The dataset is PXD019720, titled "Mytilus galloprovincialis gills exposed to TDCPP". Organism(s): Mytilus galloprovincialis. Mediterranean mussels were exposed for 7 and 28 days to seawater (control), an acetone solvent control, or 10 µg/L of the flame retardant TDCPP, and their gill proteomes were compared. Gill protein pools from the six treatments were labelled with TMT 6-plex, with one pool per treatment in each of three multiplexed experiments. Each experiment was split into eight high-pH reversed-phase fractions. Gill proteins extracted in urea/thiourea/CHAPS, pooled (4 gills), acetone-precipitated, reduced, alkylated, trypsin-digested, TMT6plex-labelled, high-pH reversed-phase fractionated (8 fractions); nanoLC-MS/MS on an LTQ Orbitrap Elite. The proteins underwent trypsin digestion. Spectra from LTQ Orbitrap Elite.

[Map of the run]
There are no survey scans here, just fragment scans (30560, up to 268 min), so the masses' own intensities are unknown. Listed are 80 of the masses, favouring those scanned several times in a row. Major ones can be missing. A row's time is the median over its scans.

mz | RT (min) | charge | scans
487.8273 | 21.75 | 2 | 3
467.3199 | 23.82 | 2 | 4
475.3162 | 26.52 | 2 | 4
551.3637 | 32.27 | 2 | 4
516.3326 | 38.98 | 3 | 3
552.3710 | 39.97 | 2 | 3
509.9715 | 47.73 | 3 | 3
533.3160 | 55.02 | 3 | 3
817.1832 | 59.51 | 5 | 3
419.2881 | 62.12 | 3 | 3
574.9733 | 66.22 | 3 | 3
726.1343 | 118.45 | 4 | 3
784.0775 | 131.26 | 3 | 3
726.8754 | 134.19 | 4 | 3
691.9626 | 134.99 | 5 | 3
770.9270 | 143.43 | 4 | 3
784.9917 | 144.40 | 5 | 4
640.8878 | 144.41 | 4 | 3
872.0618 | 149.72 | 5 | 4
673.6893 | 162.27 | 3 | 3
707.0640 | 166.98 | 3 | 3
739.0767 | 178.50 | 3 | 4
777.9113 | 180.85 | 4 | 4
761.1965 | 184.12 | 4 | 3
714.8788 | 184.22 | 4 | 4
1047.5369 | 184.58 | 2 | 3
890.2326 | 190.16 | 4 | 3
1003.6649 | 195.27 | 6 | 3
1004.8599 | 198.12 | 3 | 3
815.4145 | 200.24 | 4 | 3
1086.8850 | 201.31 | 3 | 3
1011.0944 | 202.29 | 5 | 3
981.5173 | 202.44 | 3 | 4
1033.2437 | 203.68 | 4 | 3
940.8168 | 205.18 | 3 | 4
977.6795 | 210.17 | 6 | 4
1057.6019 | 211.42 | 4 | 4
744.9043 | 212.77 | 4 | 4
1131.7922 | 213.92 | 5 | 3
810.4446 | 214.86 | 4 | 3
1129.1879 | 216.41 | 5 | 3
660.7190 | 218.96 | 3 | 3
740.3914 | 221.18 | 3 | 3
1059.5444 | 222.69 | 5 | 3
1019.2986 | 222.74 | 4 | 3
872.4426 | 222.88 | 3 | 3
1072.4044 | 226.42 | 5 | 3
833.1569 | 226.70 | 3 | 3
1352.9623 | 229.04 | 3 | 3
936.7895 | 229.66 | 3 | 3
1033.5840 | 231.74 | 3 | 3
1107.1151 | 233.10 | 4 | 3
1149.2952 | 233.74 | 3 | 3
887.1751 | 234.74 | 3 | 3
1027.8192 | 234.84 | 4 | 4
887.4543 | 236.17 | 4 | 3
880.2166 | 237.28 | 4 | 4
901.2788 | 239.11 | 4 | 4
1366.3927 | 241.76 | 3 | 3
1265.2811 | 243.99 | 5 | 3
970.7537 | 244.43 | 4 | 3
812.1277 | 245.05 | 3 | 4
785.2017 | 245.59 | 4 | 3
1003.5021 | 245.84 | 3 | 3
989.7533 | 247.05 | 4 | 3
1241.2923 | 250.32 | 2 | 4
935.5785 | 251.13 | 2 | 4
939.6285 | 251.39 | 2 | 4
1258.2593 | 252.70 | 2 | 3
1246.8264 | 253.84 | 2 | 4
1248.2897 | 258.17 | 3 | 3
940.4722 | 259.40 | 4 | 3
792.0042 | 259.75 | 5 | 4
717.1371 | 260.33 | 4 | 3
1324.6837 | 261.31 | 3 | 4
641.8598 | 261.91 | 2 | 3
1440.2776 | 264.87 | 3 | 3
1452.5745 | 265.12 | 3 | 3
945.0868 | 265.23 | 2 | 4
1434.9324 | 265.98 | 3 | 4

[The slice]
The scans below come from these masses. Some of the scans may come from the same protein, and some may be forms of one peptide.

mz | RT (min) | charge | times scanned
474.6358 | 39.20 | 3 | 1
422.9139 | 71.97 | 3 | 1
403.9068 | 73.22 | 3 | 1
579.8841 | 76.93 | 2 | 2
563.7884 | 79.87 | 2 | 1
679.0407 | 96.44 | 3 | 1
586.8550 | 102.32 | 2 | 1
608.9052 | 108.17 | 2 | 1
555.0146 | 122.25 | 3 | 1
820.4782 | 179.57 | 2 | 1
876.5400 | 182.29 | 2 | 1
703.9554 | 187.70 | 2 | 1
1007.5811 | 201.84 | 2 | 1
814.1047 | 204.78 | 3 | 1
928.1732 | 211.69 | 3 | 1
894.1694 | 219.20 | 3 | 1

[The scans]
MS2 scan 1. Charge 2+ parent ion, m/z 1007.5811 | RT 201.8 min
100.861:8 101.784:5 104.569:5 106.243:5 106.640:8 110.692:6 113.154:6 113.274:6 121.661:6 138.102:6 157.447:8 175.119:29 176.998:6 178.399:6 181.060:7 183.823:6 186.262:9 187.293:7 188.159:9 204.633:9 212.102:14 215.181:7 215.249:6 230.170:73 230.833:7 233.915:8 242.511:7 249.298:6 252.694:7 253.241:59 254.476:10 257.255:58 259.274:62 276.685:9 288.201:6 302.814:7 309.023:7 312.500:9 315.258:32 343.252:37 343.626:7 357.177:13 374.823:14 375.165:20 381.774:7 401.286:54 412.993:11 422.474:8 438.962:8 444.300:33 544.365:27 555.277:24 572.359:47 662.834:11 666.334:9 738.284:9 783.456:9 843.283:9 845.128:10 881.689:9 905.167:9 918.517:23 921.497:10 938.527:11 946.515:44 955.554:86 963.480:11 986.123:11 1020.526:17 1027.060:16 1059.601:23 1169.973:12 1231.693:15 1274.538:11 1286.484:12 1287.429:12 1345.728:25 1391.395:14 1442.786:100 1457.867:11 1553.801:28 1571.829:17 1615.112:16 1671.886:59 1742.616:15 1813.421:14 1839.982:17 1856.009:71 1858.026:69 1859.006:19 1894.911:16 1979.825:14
Assigned peaks: 175.119 y(1), 288.201 y(2), 401.286 y(3), 955.554 y(8), 1231.693 y(10), 1345.728 y(11), 1442.786 y(12), 1671.886 y(14), 343.252 b(1), 444.300 b(2), 572.359 b(3), 783.456 b(5), 946.515 b(6), 1059.601 b(7), 938.527 y(8)-NH3, 1553.801 y(13)-NH3, 315.258 a(1), 544.365 a(3), 918.517 a(6), 357.177 internal-LQD, 375.165 internal-PNY, 555.277 internal-PTLQD, 230.170 whole tag
Likeliest peptide: (tmt)-LTQPNYLPTLQDILR (0.99)
Protein: Guanine nucleotide-binding protein subunit alpha (MGAL_10B079922, A0A8B6GHF9)

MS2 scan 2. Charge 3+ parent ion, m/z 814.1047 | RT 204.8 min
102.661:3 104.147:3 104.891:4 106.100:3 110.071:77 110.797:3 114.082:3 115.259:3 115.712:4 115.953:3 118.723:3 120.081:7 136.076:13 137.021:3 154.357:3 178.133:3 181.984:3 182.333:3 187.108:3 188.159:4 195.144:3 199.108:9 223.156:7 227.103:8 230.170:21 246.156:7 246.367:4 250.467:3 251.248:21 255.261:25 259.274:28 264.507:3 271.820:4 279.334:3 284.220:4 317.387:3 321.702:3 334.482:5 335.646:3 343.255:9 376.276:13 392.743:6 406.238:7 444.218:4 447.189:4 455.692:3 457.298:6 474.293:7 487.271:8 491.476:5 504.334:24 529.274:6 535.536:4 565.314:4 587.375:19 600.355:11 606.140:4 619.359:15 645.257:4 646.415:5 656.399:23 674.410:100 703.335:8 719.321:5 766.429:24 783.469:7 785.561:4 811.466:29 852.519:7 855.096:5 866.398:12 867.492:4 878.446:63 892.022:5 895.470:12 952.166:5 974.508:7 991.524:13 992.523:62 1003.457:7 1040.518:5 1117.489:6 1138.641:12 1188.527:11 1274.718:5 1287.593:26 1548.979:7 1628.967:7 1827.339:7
Assigned peaks: 376.276 y(1), 504.334 y(3), 619.359 y(4), 766.429 y(5), 895.470 y(6), 992.523 y(7), 343.255 b(1), 474.293 b(2), 587.375 b(3), 674.410 b(4), 811.466 b(5), 406.238 b(5)++, 1138.641 b(8), 878.446 y(6)-NH3, 974.508 y(7)-H2O, 1040.518 y(16)-H2O++, 656.399 b(4)-H2O, 646.415 a(4), 783.469 a(5), 199.108 internal-PE-CO, 227.103 internal-PE, 110.071 Imm-H, 120.081 Imm-F, 136.076 Imm-Y, 230.170 whole tag
Likeliest peptide: (tmt)-IMLSHLVDYFPEFDGAK(tmt) (0.99)
Protein: Guanine nucleotide-binding protein subunit alpha (MGAL_10B079922, A0A8B6GHF9)
Probable co-eluting peptide: (tmt)-EQLYDILVDVDALHIVANHYSSPGEAR, 4+, precursor 814.17. Ions: 246.156 y(2), 487.271 b(2), 529.274 y(5), 600.355 b(3), 703.335 y(7), 866.398 y(8), 991.524 b(6), 1003.457 y(9)

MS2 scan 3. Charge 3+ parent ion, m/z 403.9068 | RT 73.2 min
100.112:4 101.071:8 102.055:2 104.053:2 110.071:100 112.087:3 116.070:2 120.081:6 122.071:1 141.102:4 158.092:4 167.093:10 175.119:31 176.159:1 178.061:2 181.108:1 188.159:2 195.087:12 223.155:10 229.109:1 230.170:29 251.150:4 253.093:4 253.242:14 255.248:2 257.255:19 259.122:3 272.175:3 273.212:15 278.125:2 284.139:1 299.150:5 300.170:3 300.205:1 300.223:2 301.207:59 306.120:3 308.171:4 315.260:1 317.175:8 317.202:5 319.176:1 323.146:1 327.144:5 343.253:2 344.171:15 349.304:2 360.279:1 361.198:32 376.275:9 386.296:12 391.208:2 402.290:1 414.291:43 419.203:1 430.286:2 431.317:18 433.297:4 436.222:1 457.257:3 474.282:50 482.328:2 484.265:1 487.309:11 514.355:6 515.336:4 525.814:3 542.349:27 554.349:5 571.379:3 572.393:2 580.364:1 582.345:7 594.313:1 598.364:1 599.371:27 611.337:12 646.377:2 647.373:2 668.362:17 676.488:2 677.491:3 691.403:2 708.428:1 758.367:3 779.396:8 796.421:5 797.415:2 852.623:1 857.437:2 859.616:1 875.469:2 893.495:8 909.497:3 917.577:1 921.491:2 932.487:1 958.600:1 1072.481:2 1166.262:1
Assigned peaks: 175.119 y(1), 361.198 y(2), 474.282 y(3), 611.337 y(4), 668.362 y(5), 796.421 y(6), 909.497 y(7), 301.207 b(1), 414.291 b(2), 542.349 b(3), 599.371 b(4), 158.092 y(1)-NH3, 344.171 y(2)-NH3, 457.257 y(3)-NH3, 594.313 y(4)-NH3, 779.396 y(6)-NH3, 582.345 b(4)-NH3, 273.212 a(1), 386.296 a(2), 514.355 a(3), 571.379 a(4), 167.093 internal-GH-CO, 195.087 internal-GH, 223.155 internal-HI-CO, 251.150 internal-HI, 272.175 internal-IW-CO, 300.170 internal-IW, 308.171 internal-GHI, 323.146 internal-QGH, 101.071 Imm-Q, 110.071 Imm-H, 112.087 Imm-R-NH3, 230.170 whole tag
Likeliest peptide: (tmt)-ALQGHIWR (0.99)
Protein: Enolase-phosphatase E1 (MGAL_10B007810, A0A8B6D901)

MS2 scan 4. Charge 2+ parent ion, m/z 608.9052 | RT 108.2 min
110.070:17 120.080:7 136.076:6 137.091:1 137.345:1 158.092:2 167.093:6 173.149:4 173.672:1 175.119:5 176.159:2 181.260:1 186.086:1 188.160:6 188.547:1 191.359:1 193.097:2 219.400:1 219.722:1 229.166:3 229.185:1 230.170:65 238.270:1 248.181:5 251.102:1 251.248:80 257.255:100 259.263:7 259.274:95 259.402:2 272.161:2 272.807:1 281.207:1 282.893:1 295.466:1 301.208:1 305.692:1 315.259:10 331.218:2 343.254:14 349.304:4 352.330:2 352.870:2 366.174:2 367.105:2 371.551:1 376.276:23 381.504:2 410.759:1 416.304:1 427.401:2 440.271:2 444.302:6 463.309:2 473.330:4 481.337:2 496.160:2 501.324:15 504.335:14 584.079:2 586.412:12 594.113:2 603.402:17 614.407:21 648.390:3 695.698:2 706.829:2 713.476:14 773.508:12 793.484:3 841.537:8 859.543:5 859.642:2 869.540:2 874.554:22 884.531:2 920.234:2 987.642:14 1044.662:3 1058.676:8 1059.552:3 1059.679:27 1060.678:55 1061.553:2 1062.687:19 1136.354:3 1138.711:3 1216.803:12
Assigned peaks: 376.276 y(1), 504.335 y(2), 603.402 y(3), 773.508 y(5), 874.554 y(6), 343.254 b(1), 444.302 b(2), 501.324 b(3), 614.407 b(4), 713.476 b(5), 841.537 b(6), 315.259 a(1), 416.304 a(2), 473.330 a(3), 586.412 a(4), 1216.803 precursor, 272.161 internal-TGI, 230.170 whole tag
Likeliest peptide: (tmt)-LTGIVQK(tmt) (0.65); else something else (0.35)
Protein: Metaxin (MGAL_10B029602, A0A8B6G4H7), if the peptide is right

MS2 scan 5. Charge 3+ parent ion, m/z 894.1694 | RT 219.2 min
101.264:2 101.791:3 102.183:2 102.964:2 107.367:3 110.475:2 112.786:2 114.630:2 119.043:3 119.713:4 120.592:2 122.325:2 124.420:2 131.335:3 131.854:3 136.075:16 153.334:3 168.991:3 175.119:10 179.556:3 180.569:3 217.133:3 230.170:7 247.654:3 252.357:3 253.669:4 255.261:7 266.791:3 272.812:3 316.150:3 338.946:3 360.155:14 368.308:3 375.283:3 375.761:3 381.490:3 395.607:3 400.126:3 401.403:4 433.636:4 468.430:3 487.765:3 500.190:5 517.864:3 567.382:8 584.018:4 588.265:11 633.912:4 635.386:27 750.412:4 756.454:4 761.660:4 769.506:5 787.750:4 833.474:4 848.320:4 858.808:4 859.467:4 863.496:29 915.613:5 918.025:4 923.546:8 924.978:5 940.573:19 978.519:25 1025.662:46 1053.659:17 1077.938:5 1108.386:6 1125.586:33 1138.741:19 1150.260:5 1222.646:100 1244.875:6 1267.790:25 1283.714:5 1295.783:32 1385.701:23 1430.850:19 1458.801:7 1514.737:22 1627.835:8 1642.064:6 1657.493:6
Assigned peaks: 175.119 y(1), 635.386 y(5), 750.412 y(6), 863.496 y(7), 978.519 y(8), 1125.586 y(9), 1222.646 y(10), 1385.701 y(11), 1514.737 y(12), 1627.835 y(13), 940.573 b(7), 1053.659 b(8), 1295.783 b(10), 567.382 b(3)-NH3, 923.546 b(7)-NH3, 1025.662 a(8), 1267.790 a(10), 316.150 internal-LDS, 360.155 internal-PFD, 588.265 internal-PFDLD, 136.075 Imm-Y, 230.170 whole tag
Likeliest peptide: (tmt)-VRVPTTGIIEYPFDLDSIIFR (0.99)
Protein: Guanine nucleotide-binding protein subunit alpha (MGAL_10B079922, A0A8B6GHF9)

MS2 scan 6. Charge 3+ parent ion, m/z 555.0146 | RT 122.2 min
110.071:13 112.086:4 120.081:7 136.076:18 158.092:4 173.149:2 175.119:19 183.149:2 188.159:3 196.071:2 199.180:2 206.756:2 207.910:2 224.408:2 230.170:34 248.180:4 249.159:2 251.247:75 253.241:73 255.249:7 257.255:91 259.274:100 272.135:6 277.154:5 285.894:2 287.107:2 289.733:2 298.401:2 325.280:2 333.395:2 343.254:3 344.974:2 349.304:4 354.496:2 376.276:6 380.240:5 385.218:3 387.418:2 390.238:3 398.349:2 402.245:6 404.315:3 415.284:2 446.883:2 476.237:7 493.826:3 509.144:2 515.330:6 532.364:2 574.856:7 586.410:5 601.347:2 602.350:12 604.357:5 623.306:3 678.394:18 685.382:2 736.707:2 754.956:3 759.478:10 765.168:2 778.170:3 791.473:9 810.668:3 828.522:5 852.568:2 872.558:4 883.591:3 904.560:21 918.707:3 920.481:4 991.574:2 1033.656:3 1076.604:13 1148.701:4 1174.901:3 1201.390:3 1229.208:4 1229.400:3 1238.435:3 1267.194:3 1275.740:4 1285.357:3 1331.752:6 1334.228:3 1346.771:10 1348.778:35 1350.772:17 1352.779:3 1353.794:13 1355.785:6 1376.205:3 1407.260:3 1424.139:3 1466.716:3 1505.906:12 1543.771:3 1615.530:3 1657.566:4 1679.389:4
Assigned peaks: 175.119 y(1), 402.245 y(3), 515.330 y(4), 678.394 y(5), 791.473 y(6), 904.560 y(7), 1076.604 y(9), 759.478 b(3), 380.240 b(3)++, 872.558 b(4), 1148.701 b(6), 574.856 b(6)++, 158.092 y(1)-NH3, 272.135 y(2)-NH3, 385.218 y(3)-NH3, 112.086 Imm-R-NH3, 136.076 Imm-Y, 230.170 whole tag
Likeliest peptide: (tmt)-K(tmt)GDIIYIINR (0.99)
Protein: Ras homolog gene family, member A (MGAL_10B017499, A0A8B6D9P2)

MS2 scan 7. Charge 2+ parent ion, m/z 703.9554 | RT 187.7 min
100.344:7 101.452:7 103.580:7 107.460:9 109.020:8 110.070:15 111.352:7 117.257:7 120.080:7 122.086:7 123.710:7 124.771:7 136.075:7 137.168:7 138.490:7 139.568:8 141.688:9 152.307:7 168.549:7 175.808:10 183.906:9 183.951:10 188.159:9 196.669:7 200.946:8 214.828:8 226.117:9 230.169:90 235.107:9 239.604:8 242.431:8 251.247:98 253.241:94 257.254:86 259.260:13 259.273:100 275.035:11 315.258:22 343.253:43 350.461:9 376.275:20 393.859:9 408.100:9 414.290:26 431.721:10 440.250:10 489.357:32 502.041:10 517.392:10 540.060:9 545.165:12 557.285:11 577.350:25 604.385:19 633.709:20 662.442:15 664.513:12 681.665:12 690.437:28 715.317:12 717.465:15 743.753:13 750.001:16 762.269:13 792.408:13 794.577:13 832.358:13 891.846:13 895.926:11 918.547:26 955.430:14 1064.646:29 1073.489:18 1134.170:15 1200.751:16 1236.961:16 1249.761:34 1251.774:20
Assigned peaks: 376.275 y(1), 489.357 y(2), 604.385 y(3), 717.465 y(4), 1064.646 y(7), 343.253 b(1), 414.290 b(2), 577.350 b(3), 690.437 b(4), 918.547 b(6), 315.258 a(1), 662.442 a(4), 136.075 Imm-Y, 230.169 whole tag
Likeliest peptide: (tmt)-IAYLLDLK(tmt) (0.99)
Protein: Intraflagellar transport protein 172 (MGAL_10B023766, A0A8B6CL25)

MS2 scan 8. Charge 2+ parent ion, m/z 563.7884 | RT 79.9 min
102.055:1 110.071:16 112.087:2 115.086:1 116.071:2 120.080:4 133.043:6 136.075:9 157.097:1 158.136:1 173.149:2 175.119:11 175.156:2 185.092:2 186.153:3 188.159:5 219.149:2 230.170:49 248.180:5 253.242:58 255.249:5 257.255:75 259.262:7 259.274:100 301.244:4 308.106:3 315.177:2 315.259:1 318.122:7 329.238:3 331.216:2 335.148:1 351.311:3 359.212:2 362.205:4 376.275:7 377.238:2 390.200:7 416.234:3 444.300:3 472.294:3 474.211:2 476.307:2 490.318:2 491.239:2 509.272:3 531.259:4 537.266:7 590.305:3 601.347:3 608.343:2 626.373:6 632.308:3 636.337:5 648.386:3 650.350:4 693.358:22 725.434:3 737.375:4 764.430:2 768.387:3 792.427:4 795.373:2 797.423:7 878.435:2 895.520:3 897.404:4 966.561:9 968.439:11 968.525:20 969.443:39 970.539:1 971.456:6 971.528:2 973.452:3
Assigned peaks: 175.119 y(1), 335.148 y(2), 491.239 y(4), 590.305 y(5), 737.375 y(6), 390.200 b(1), 537.266 b(2), 636.337 b(3), 693.358 b(4), 792.427 b(5), 318.122 y(2)-NH3, 474.211 y(4)-NH3, 362.205 a(1), 509.272 a(2), 608.343 a(3), 764.430 a(5), 112.087 Imm-R-NH3, 120.080 Imm-F, 133.043 Imm-C(cam), 230.170 whole tag
Likeliest peptide: (tmt)-C(cam)FVGVC(cam)R (0.90)
Protein: PH domain-containing protein (MGAL_10B044939, A0A8B6BZI0)

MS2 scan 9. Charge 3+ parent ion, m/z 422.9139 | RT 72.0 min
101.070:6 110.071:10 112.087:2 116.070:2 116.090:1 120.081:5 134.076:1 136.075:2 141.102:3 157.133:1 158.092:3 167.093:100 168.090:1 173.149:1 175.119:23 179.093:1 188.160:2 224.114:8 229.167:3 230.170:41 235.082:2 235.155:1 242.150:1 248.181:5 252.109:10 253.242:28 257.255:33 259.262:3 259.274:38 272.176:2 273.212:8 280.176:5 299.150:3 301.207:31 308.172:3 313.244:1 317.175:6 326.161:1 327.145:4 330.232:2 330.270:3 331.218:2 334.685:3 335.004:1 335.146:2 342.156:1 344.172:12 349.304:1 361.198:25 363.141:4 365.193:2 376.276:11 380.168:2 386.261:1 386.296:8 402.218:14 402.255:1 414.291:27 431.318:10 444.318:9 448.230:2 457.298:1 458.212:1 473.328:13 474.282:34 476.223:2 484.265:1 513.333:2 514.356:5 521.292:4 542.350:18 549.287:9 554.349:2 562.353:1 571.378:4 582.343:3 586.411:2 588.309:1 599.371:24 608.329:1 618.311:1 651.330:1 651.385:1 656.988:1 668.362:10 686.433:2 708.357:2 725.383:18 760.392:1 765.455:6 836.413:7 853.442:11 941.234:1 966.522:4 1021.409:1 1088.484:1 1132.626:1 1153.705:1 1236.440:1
Relative to scan 3, the neutral mass is about 57.02 Da heavier. Shared peaks include that scan's b(1), b(2), b(3), b(4), y(1), y(2) and y(3). Shifted by that mass: that scan's y(4) to 668.362, y(5) to 725.383, y(6) to 853.442, y(7) to 966.522.
Assigned peaks: 175.119 y(1), 361.198 y(2), 474.282 y(3), 668.362 y(4), 334.685 y(4)++, 725.383 y(5), 853.442 y(6), 966.522 y(7), 301.207 b(1), 414.291 b(2), 542.350 b(3), 599.371 b(4), 158.092 y(1)-NH3, 344.172 y(2)-NH3, 651.330 y(4)-NH3, 708.357 y(5)-NH3, 836.413 y(6)-NH3, 582.343 b(4)-NH3, 273.212 a(1), 386.296 a(2), 514.356 a(3), 571.378 a(4), 365.193 internal-GH(cam)I, 380.168 internal-QGH(cam), 101.070 Imm-Q, 110.071 Imm-H, 112.087 Imm-R-NH3, 230.170 whole tag
Likeliest peptide: (tmt)-ALQGH(cam)IWR (0.90)
Protein: Enolase-phosphatase E1 (MGAL_10B007810, A0A8B6D901)

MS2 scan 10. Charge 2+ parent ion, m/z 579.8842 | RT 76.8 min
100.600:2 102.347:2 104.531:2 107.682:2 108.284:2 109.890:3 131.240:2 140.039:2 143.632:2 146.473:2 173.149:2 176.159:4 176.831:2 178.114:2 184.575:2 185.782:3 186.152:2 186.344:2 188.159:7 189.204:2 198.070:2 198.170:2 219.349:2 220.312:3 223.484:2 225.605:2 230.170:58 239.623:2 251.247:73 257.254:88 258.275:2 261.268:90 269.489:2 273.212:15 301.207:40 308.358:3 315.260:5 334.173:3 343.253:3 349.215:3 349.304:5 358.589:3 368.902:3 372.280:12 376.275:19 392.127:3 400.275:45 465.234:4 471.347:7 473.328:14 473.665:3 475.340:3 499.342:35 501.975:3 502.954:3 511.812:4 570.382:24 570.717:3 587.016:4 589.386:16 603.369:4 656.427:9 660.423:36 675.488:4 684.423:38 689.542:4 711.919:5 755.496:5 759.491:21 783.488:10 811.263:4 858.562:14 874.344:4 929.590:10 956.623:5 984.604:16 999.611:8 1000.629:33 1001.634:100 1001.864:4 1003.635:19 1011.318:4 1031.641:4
Assigned peaks: 376.275 y(1), 475.340 y(2), 589.386 y(3), 660.423 y(4), 759.491 y(5), 858.562 y(6), 301.207 b(1), 400.275 b(2), 499.342 b(3), 570.382 b(4), 684.423 b(5), 783.488 b(6), 273.212 a(1), 372.280 a(2), 471.347 a(3), 656.427 a(5), 755.496 a(6), 230.170 whole tag
Likeliest peptide: (tmt)-AVVANVK(tmt) (0.99)
Protein: Enolase-phosphatase E1 (MGAL_10B007810, A0A8B6D901)

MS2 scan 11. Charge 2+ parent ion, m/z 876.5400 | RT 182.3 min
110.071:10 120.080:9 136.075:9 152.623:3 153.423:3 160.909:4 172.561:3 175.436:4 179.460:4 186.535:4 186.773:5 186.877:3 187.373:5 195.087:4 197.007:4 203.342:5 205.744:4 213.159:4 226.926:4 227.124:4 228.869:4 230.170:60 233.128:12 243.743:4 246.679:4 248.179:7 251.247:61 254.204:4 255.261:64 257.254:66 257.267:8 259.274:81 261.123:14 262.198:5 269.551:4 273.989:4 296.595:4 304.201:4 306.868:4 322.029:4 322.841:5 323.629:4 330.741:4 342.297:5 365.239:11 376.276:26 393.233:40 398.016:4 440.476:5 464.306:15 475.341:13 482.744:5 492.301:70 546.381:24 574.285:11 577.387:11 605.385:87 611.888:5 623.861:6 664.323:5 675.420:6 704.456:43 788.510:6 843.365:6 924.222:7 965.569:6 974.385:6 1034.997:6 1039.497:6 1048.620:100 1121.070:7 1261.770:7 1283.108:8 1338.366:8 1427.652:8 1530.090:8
Assigned peaks: 376.276 y(1), 475.341 y(2), 546.381 y(3), 675.420 y(4), 788.510 y(5), 1048.620 y(7), 393.233 b(1), 492.301 b(2), 605.385 b(3), 704.456 b(4), 365.239 a(1), 464.306 a(2), 577.387 a(3), 213.159 internal-VL, 233.128 internal-PY-CO, 261.123 internal-PY, 574.285 internal-PYIEA, 136.075 Imm-Y, 230.170 whole tag
Likeliest peptide: (tmt)-YVLVPYIEAVK(tmt) (0.99)
Protein: Lysozyme g (J7IHC0)

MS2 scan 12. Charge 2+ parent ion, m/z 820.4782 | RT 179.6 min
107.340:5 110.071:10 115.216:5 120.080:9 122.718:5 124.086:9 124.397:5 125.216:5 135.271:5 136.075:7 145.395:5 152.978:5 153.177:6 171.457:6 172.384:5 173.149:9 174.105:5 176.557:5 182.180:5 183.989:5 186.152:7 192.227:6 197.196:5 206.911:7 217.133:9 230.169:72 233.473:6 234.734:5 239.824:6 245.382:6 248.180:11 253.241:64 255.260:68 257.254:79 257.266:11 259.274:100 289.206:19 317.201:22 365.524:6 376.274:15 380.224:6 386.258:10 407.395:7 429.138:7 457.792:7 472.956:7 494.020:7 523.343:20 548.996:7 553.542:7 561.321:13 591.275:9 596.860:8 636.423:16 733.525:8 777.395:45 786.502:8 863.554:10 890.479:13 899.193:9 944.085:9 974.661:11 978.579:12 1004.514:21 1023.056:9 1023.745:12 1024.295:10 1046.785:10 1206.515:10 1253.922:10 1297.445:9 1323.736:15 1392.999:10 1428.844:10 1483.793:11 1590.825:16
Assigned peaks: 376.274 y(1), 523.343 y(2), 636.423 y(3), 863.554 y(5), 978.579 y(6), 1323.736 y(9), 317.201 b(1), 561.321 b(3), 777.395 b(5), 890.479 b(6), 1004.514 b(7), 289.206 a(1), 386.258 a(2), 120.080 Imm-F, 230.169 whole tag
Likeliest peptide: (tmt)-SPFTDINLFK(tmt) (0.99)
Protein: PID domain-containing protein (MGAL_10B049982, A0A8B6G9Q0)

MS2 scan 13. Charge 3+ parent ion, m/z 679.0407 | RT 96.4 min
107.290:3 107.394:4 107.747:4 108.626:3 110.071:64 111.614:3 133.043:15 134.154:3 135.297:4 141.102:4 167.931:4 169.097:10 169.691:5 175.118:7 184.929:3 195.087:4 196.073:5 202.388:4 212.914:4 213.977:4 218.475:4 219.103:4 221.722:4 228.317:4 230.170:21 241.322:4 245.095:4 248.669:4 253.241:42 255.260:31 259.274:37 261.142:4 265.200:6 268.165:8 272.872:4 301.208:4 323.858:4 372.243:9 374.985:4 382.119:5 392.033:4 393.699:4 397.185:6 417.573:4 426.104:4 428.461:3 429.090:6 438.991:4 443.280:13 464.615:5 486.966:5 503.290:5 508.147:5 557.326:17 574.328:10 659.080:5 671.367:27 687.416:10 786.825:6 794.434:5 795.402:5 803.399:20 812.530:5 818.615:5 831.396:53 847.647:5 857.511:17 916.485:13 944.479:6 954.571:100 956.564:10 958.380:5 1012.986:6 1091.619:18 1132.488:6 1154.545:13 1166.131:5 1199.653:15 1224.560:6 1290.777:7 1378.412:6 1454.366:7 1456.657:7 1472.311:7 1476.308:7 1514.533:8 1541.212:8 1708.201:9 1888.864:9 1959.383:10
Assigned peaks: 175.118 y(1), 503.290 y(5), 574.328 y(6), 687.416 y(7), 857.511 y(9), 954.571 y(10), 1091.619 y(11), 301.208 b(1), 372.243 b(2), 443.280 b(3), 557.326 b(4), 671.367 b(5), 831.396 b(6), 944.479 b(7), 803.399 a(6), 916.485 a(7), 268.165 internal-PAV, 110.071 Imm-H, 133.043 Imm-C(cam), 230.170 whole tag
Likeliest peptide: (tmt)-AAANNC(cam)IHPAVIAGIASR (0.99)
Protein: Lysozyme g (J7IHC0)

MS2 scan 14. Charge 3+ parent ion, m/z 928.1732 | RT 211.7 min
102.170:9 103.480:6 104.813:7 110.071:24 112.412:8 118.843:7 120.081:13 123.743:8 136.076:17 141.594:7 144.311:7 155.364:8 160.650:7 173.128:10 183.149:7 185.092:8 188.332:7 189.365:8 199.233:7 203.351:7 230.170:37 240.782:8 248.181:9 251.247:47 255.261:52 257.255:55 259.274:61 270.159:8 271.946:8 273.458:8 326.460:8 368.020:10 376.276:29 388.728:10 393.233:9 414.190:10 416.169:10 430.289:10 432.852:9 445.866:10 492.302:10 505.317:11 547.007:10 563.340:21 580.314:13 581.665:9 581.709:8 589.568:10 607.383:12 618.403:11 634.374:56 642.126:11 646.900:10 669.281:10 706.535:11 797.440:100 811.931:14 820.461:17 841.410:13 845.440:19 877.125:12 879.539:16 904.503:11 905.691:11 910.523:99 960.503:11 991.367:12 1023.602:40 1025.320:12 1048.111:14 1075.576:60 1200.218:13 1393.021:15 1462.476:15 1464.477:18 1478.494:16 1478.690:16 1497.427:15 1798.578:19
Assigned peaks: 376.276 y(1), 505.317 y(2), 618.403 y(3), 820.461 y(5), 1075.576 y(8), 393.233 b(1), 492.302 b(2), 563.340 b(3), 634.374 b(4), 797.440 b(5), 910.523 b(6), 1023.602 b(7), 136.076 Imm-Y, 230.170 whole tag
Likeliest peptide: (tmt)-YVAAYLLASLGGNANPSASDLEK(tmt) (0.99)
Protein: Large ribosomal subunit protein P2 (p2, B6ZCB1)

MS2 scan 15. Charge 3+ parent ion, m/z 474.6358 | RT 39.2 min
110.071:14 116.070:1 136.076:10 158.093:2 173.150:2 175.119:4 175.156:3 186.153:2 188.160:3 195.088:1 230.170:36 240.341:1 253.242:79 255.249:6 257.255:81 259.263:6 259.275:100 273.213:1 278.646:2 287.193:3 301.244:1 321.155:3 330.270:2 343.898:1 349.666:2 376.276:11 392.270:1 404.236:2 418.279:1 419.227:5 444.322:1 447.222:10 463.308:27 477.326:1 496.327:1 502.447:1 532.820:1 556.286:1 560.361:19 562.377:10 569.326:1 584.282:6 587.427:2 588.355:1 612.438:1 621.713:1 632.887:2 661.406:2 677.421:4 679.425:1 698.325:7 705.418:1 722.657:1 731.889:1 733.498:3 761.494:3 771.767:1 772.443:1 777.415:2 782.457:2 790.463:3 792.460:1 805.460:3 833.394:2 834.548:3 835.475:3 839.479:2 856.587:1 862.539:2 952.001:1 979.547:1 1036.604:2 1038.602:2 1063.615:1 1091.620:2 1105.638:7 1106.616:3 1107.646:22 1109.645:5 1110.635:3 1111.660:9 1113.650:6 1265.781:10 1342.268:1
Assigned peaks: 376.276 y(1), 463.308 y(2), 560.361 y(3), 661.406 y(4), 835.475 y(6), 587.427 b(1), 761.494 b(3), 862.539 b(4), 733.498 a(3), 834.548 a(4), 230.170 whole tag
Likeliest peptide: (tmt)-K(tmt)SSTPSK(tmt) (0.70); else something else (0.30)
Protein: Template-activating factor I (MGAL_10B048940, A0A8B6HGW7), if the peptide is right

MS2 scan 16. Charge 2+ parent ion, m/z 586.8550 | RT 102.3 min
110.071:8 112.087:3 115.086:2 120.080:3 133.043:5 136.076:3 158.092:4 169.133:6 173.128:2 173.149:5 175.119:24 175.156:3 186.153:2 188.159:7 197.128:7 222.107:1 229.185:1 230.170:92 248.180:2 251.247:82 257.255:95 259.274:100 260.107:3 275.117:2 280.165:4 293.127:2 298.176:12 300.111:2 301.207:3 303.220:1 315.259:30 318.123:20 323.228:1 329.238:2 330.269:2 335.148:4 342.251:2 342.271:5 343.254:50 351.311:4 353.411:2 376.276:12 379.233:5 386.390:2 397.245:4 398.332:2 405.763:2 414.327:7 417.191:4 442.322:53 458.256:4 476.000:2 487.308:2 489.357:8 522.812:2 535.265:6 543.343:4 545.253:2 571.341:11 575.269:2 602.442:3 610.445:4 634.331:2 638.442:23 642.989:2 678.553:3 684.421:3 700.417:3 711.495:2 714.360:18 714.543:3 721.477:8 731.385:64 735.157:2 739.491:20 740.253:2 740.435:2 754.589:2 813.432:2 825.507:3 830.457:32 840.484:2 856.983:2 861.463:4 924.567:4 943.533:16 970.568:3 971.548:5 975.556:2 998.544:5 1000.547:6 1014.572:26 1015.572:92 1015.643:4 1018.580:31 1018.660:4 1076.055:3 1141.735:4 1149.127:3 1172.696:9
Assigned peaks: 175.119 y(1), 335.148 y(2), 535.265 y(4), 634.331 y(5), 731.385 y(6), 830.457 y(7), 343.254 b(1), 442.322 b(2), 638.442 b(4), 739.491 b(5), 158.092 y(1)-NH3, 318.123 y(2)-NH3, 417.191 y(3)-NH3, 714.360 y(6)-NH3, 813.432 y(7)-NH3, 721.477 b(5)-H2O, 315.259 a(1), 414.327 a(2), 610.445 a(4), 711.495 a(5), 1172.696 precursor, 280.165 internal-PVT-H2O, 298.176 internal-PVT, 397.245 internal-VPVT, 112.087 Imm-R-NH3, 133.043 Imm-C(cam), 230.170 whole tag
Likeliest peptide: (tmt)-IVPVTVC(cam)R (0.99)
Protein: Protein SSUH2 homolog (MGAL_10B031343, A0A8B6BW57)

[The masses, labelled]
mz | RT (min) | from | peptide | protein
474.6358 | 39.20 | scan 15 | (tmt)-K(tmt)SSTPSK(tmt) (uncertain) | Template-activating factor I (A0A8B6HGW7), if the peptide is right
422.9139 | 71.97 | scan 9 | (tmt)-ALQGH(cam)IWR | Enolase-phosphatase E1 (A0A8B6D901)
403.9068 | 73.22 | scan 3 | (tmt)-ALQGHIWR | Enolase-phosphatase E1 (A0A8B6D901)
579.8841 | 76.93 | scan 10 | (tmt)-AVVANVK(tmt) | Enolase-phosphatase E1 (A0A8B6D901)
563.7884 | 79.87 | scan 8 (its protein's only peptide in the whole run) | (tmt)-C(cam)FVGVC(cam)R | PH domain-containing protein (A0A8B6BZI0) (rests on one peptide)
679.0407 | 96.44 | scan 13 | (tmt)-AAANNC(cam)IHPAVIAGIASR | Lysozyme g (J7IHC0)
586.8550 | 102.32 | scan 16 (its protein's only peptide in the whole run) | (tmt)-IVPVTVC(cam)R | Protein SSUH2 homolog (A0A8B6BW57) (rests on one peptide)
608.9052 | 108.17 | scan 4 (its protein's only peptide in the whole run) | (tmt)-LTGIVQK(tmt) (uncertain) | Metaxin (A0A8B6G4H7), if the peptide is right (rests on one peptide)
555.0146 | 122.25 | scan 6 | (tmt)-K(tmt)GDIIYIINR | Ras homolog gene family, member A (A0A8B6D9P2)
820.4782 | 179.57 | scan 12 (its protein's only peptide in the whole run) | (tmt)-SPFTDINLFK(tmt) | PID domain-containing protein (A0A8B6G9Q0) (rests on one peptide)
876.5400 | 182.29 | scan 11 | (tmt)-YVLVPYIEAVK(tmt) | Lysozyme g (J7IHC0)
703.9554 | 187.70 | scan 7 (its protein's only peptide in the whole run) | (tmt)-IAYLLDLK(tmt) | Intraflagellar transport protein 172 (A0A8B6CL25) (rests on one peptide)
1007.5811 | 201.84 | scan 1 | (tmt)-LTQPNYLPTLQDILR | Guanine nucleotide-binding protein subunit alpha (A0A8B6GHF9)
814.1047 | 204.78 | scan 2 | (tmt)-IMLSHLVDYFPEFDGAK(tmt) | Guanine nucleotide-binding protein subunit alpha (A0A8B6GHF9)
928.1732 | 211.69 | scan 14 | (tmt)-YVAAYLLASLGGNANPSASDLEK(tmt) | Large ribosomal subunit protein P2 (B6ZCB1)
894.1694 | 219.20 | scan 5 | (tmt)-VRVPTTGIIEYPFDLDSIIFR | Guanine nucleotide-binding protein subunit alpha (A0A8B6GHF9)

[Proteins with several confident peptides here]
- Scans 1, 2 and 5: 3 peptides of Guanine nucleotide-binding protein subunit alpha (MGAL_10B079922, A0A8B6GHF9). These scans cover residues 143-178 and 259-275 of its 335 residues.
- Scans 3, 9 and 10: 2 peptides of Enolase-phosphatase E1 (MGAL_10B007810, A0A8B6D901). These scans cover residues 98-104 and 118-125 of its 311 residues.
- Scans 11 and 13: 2 peptides of Lysozyme g (J7IHC0). These scans cover residues 64-81 and 138-148 of its 206 residues.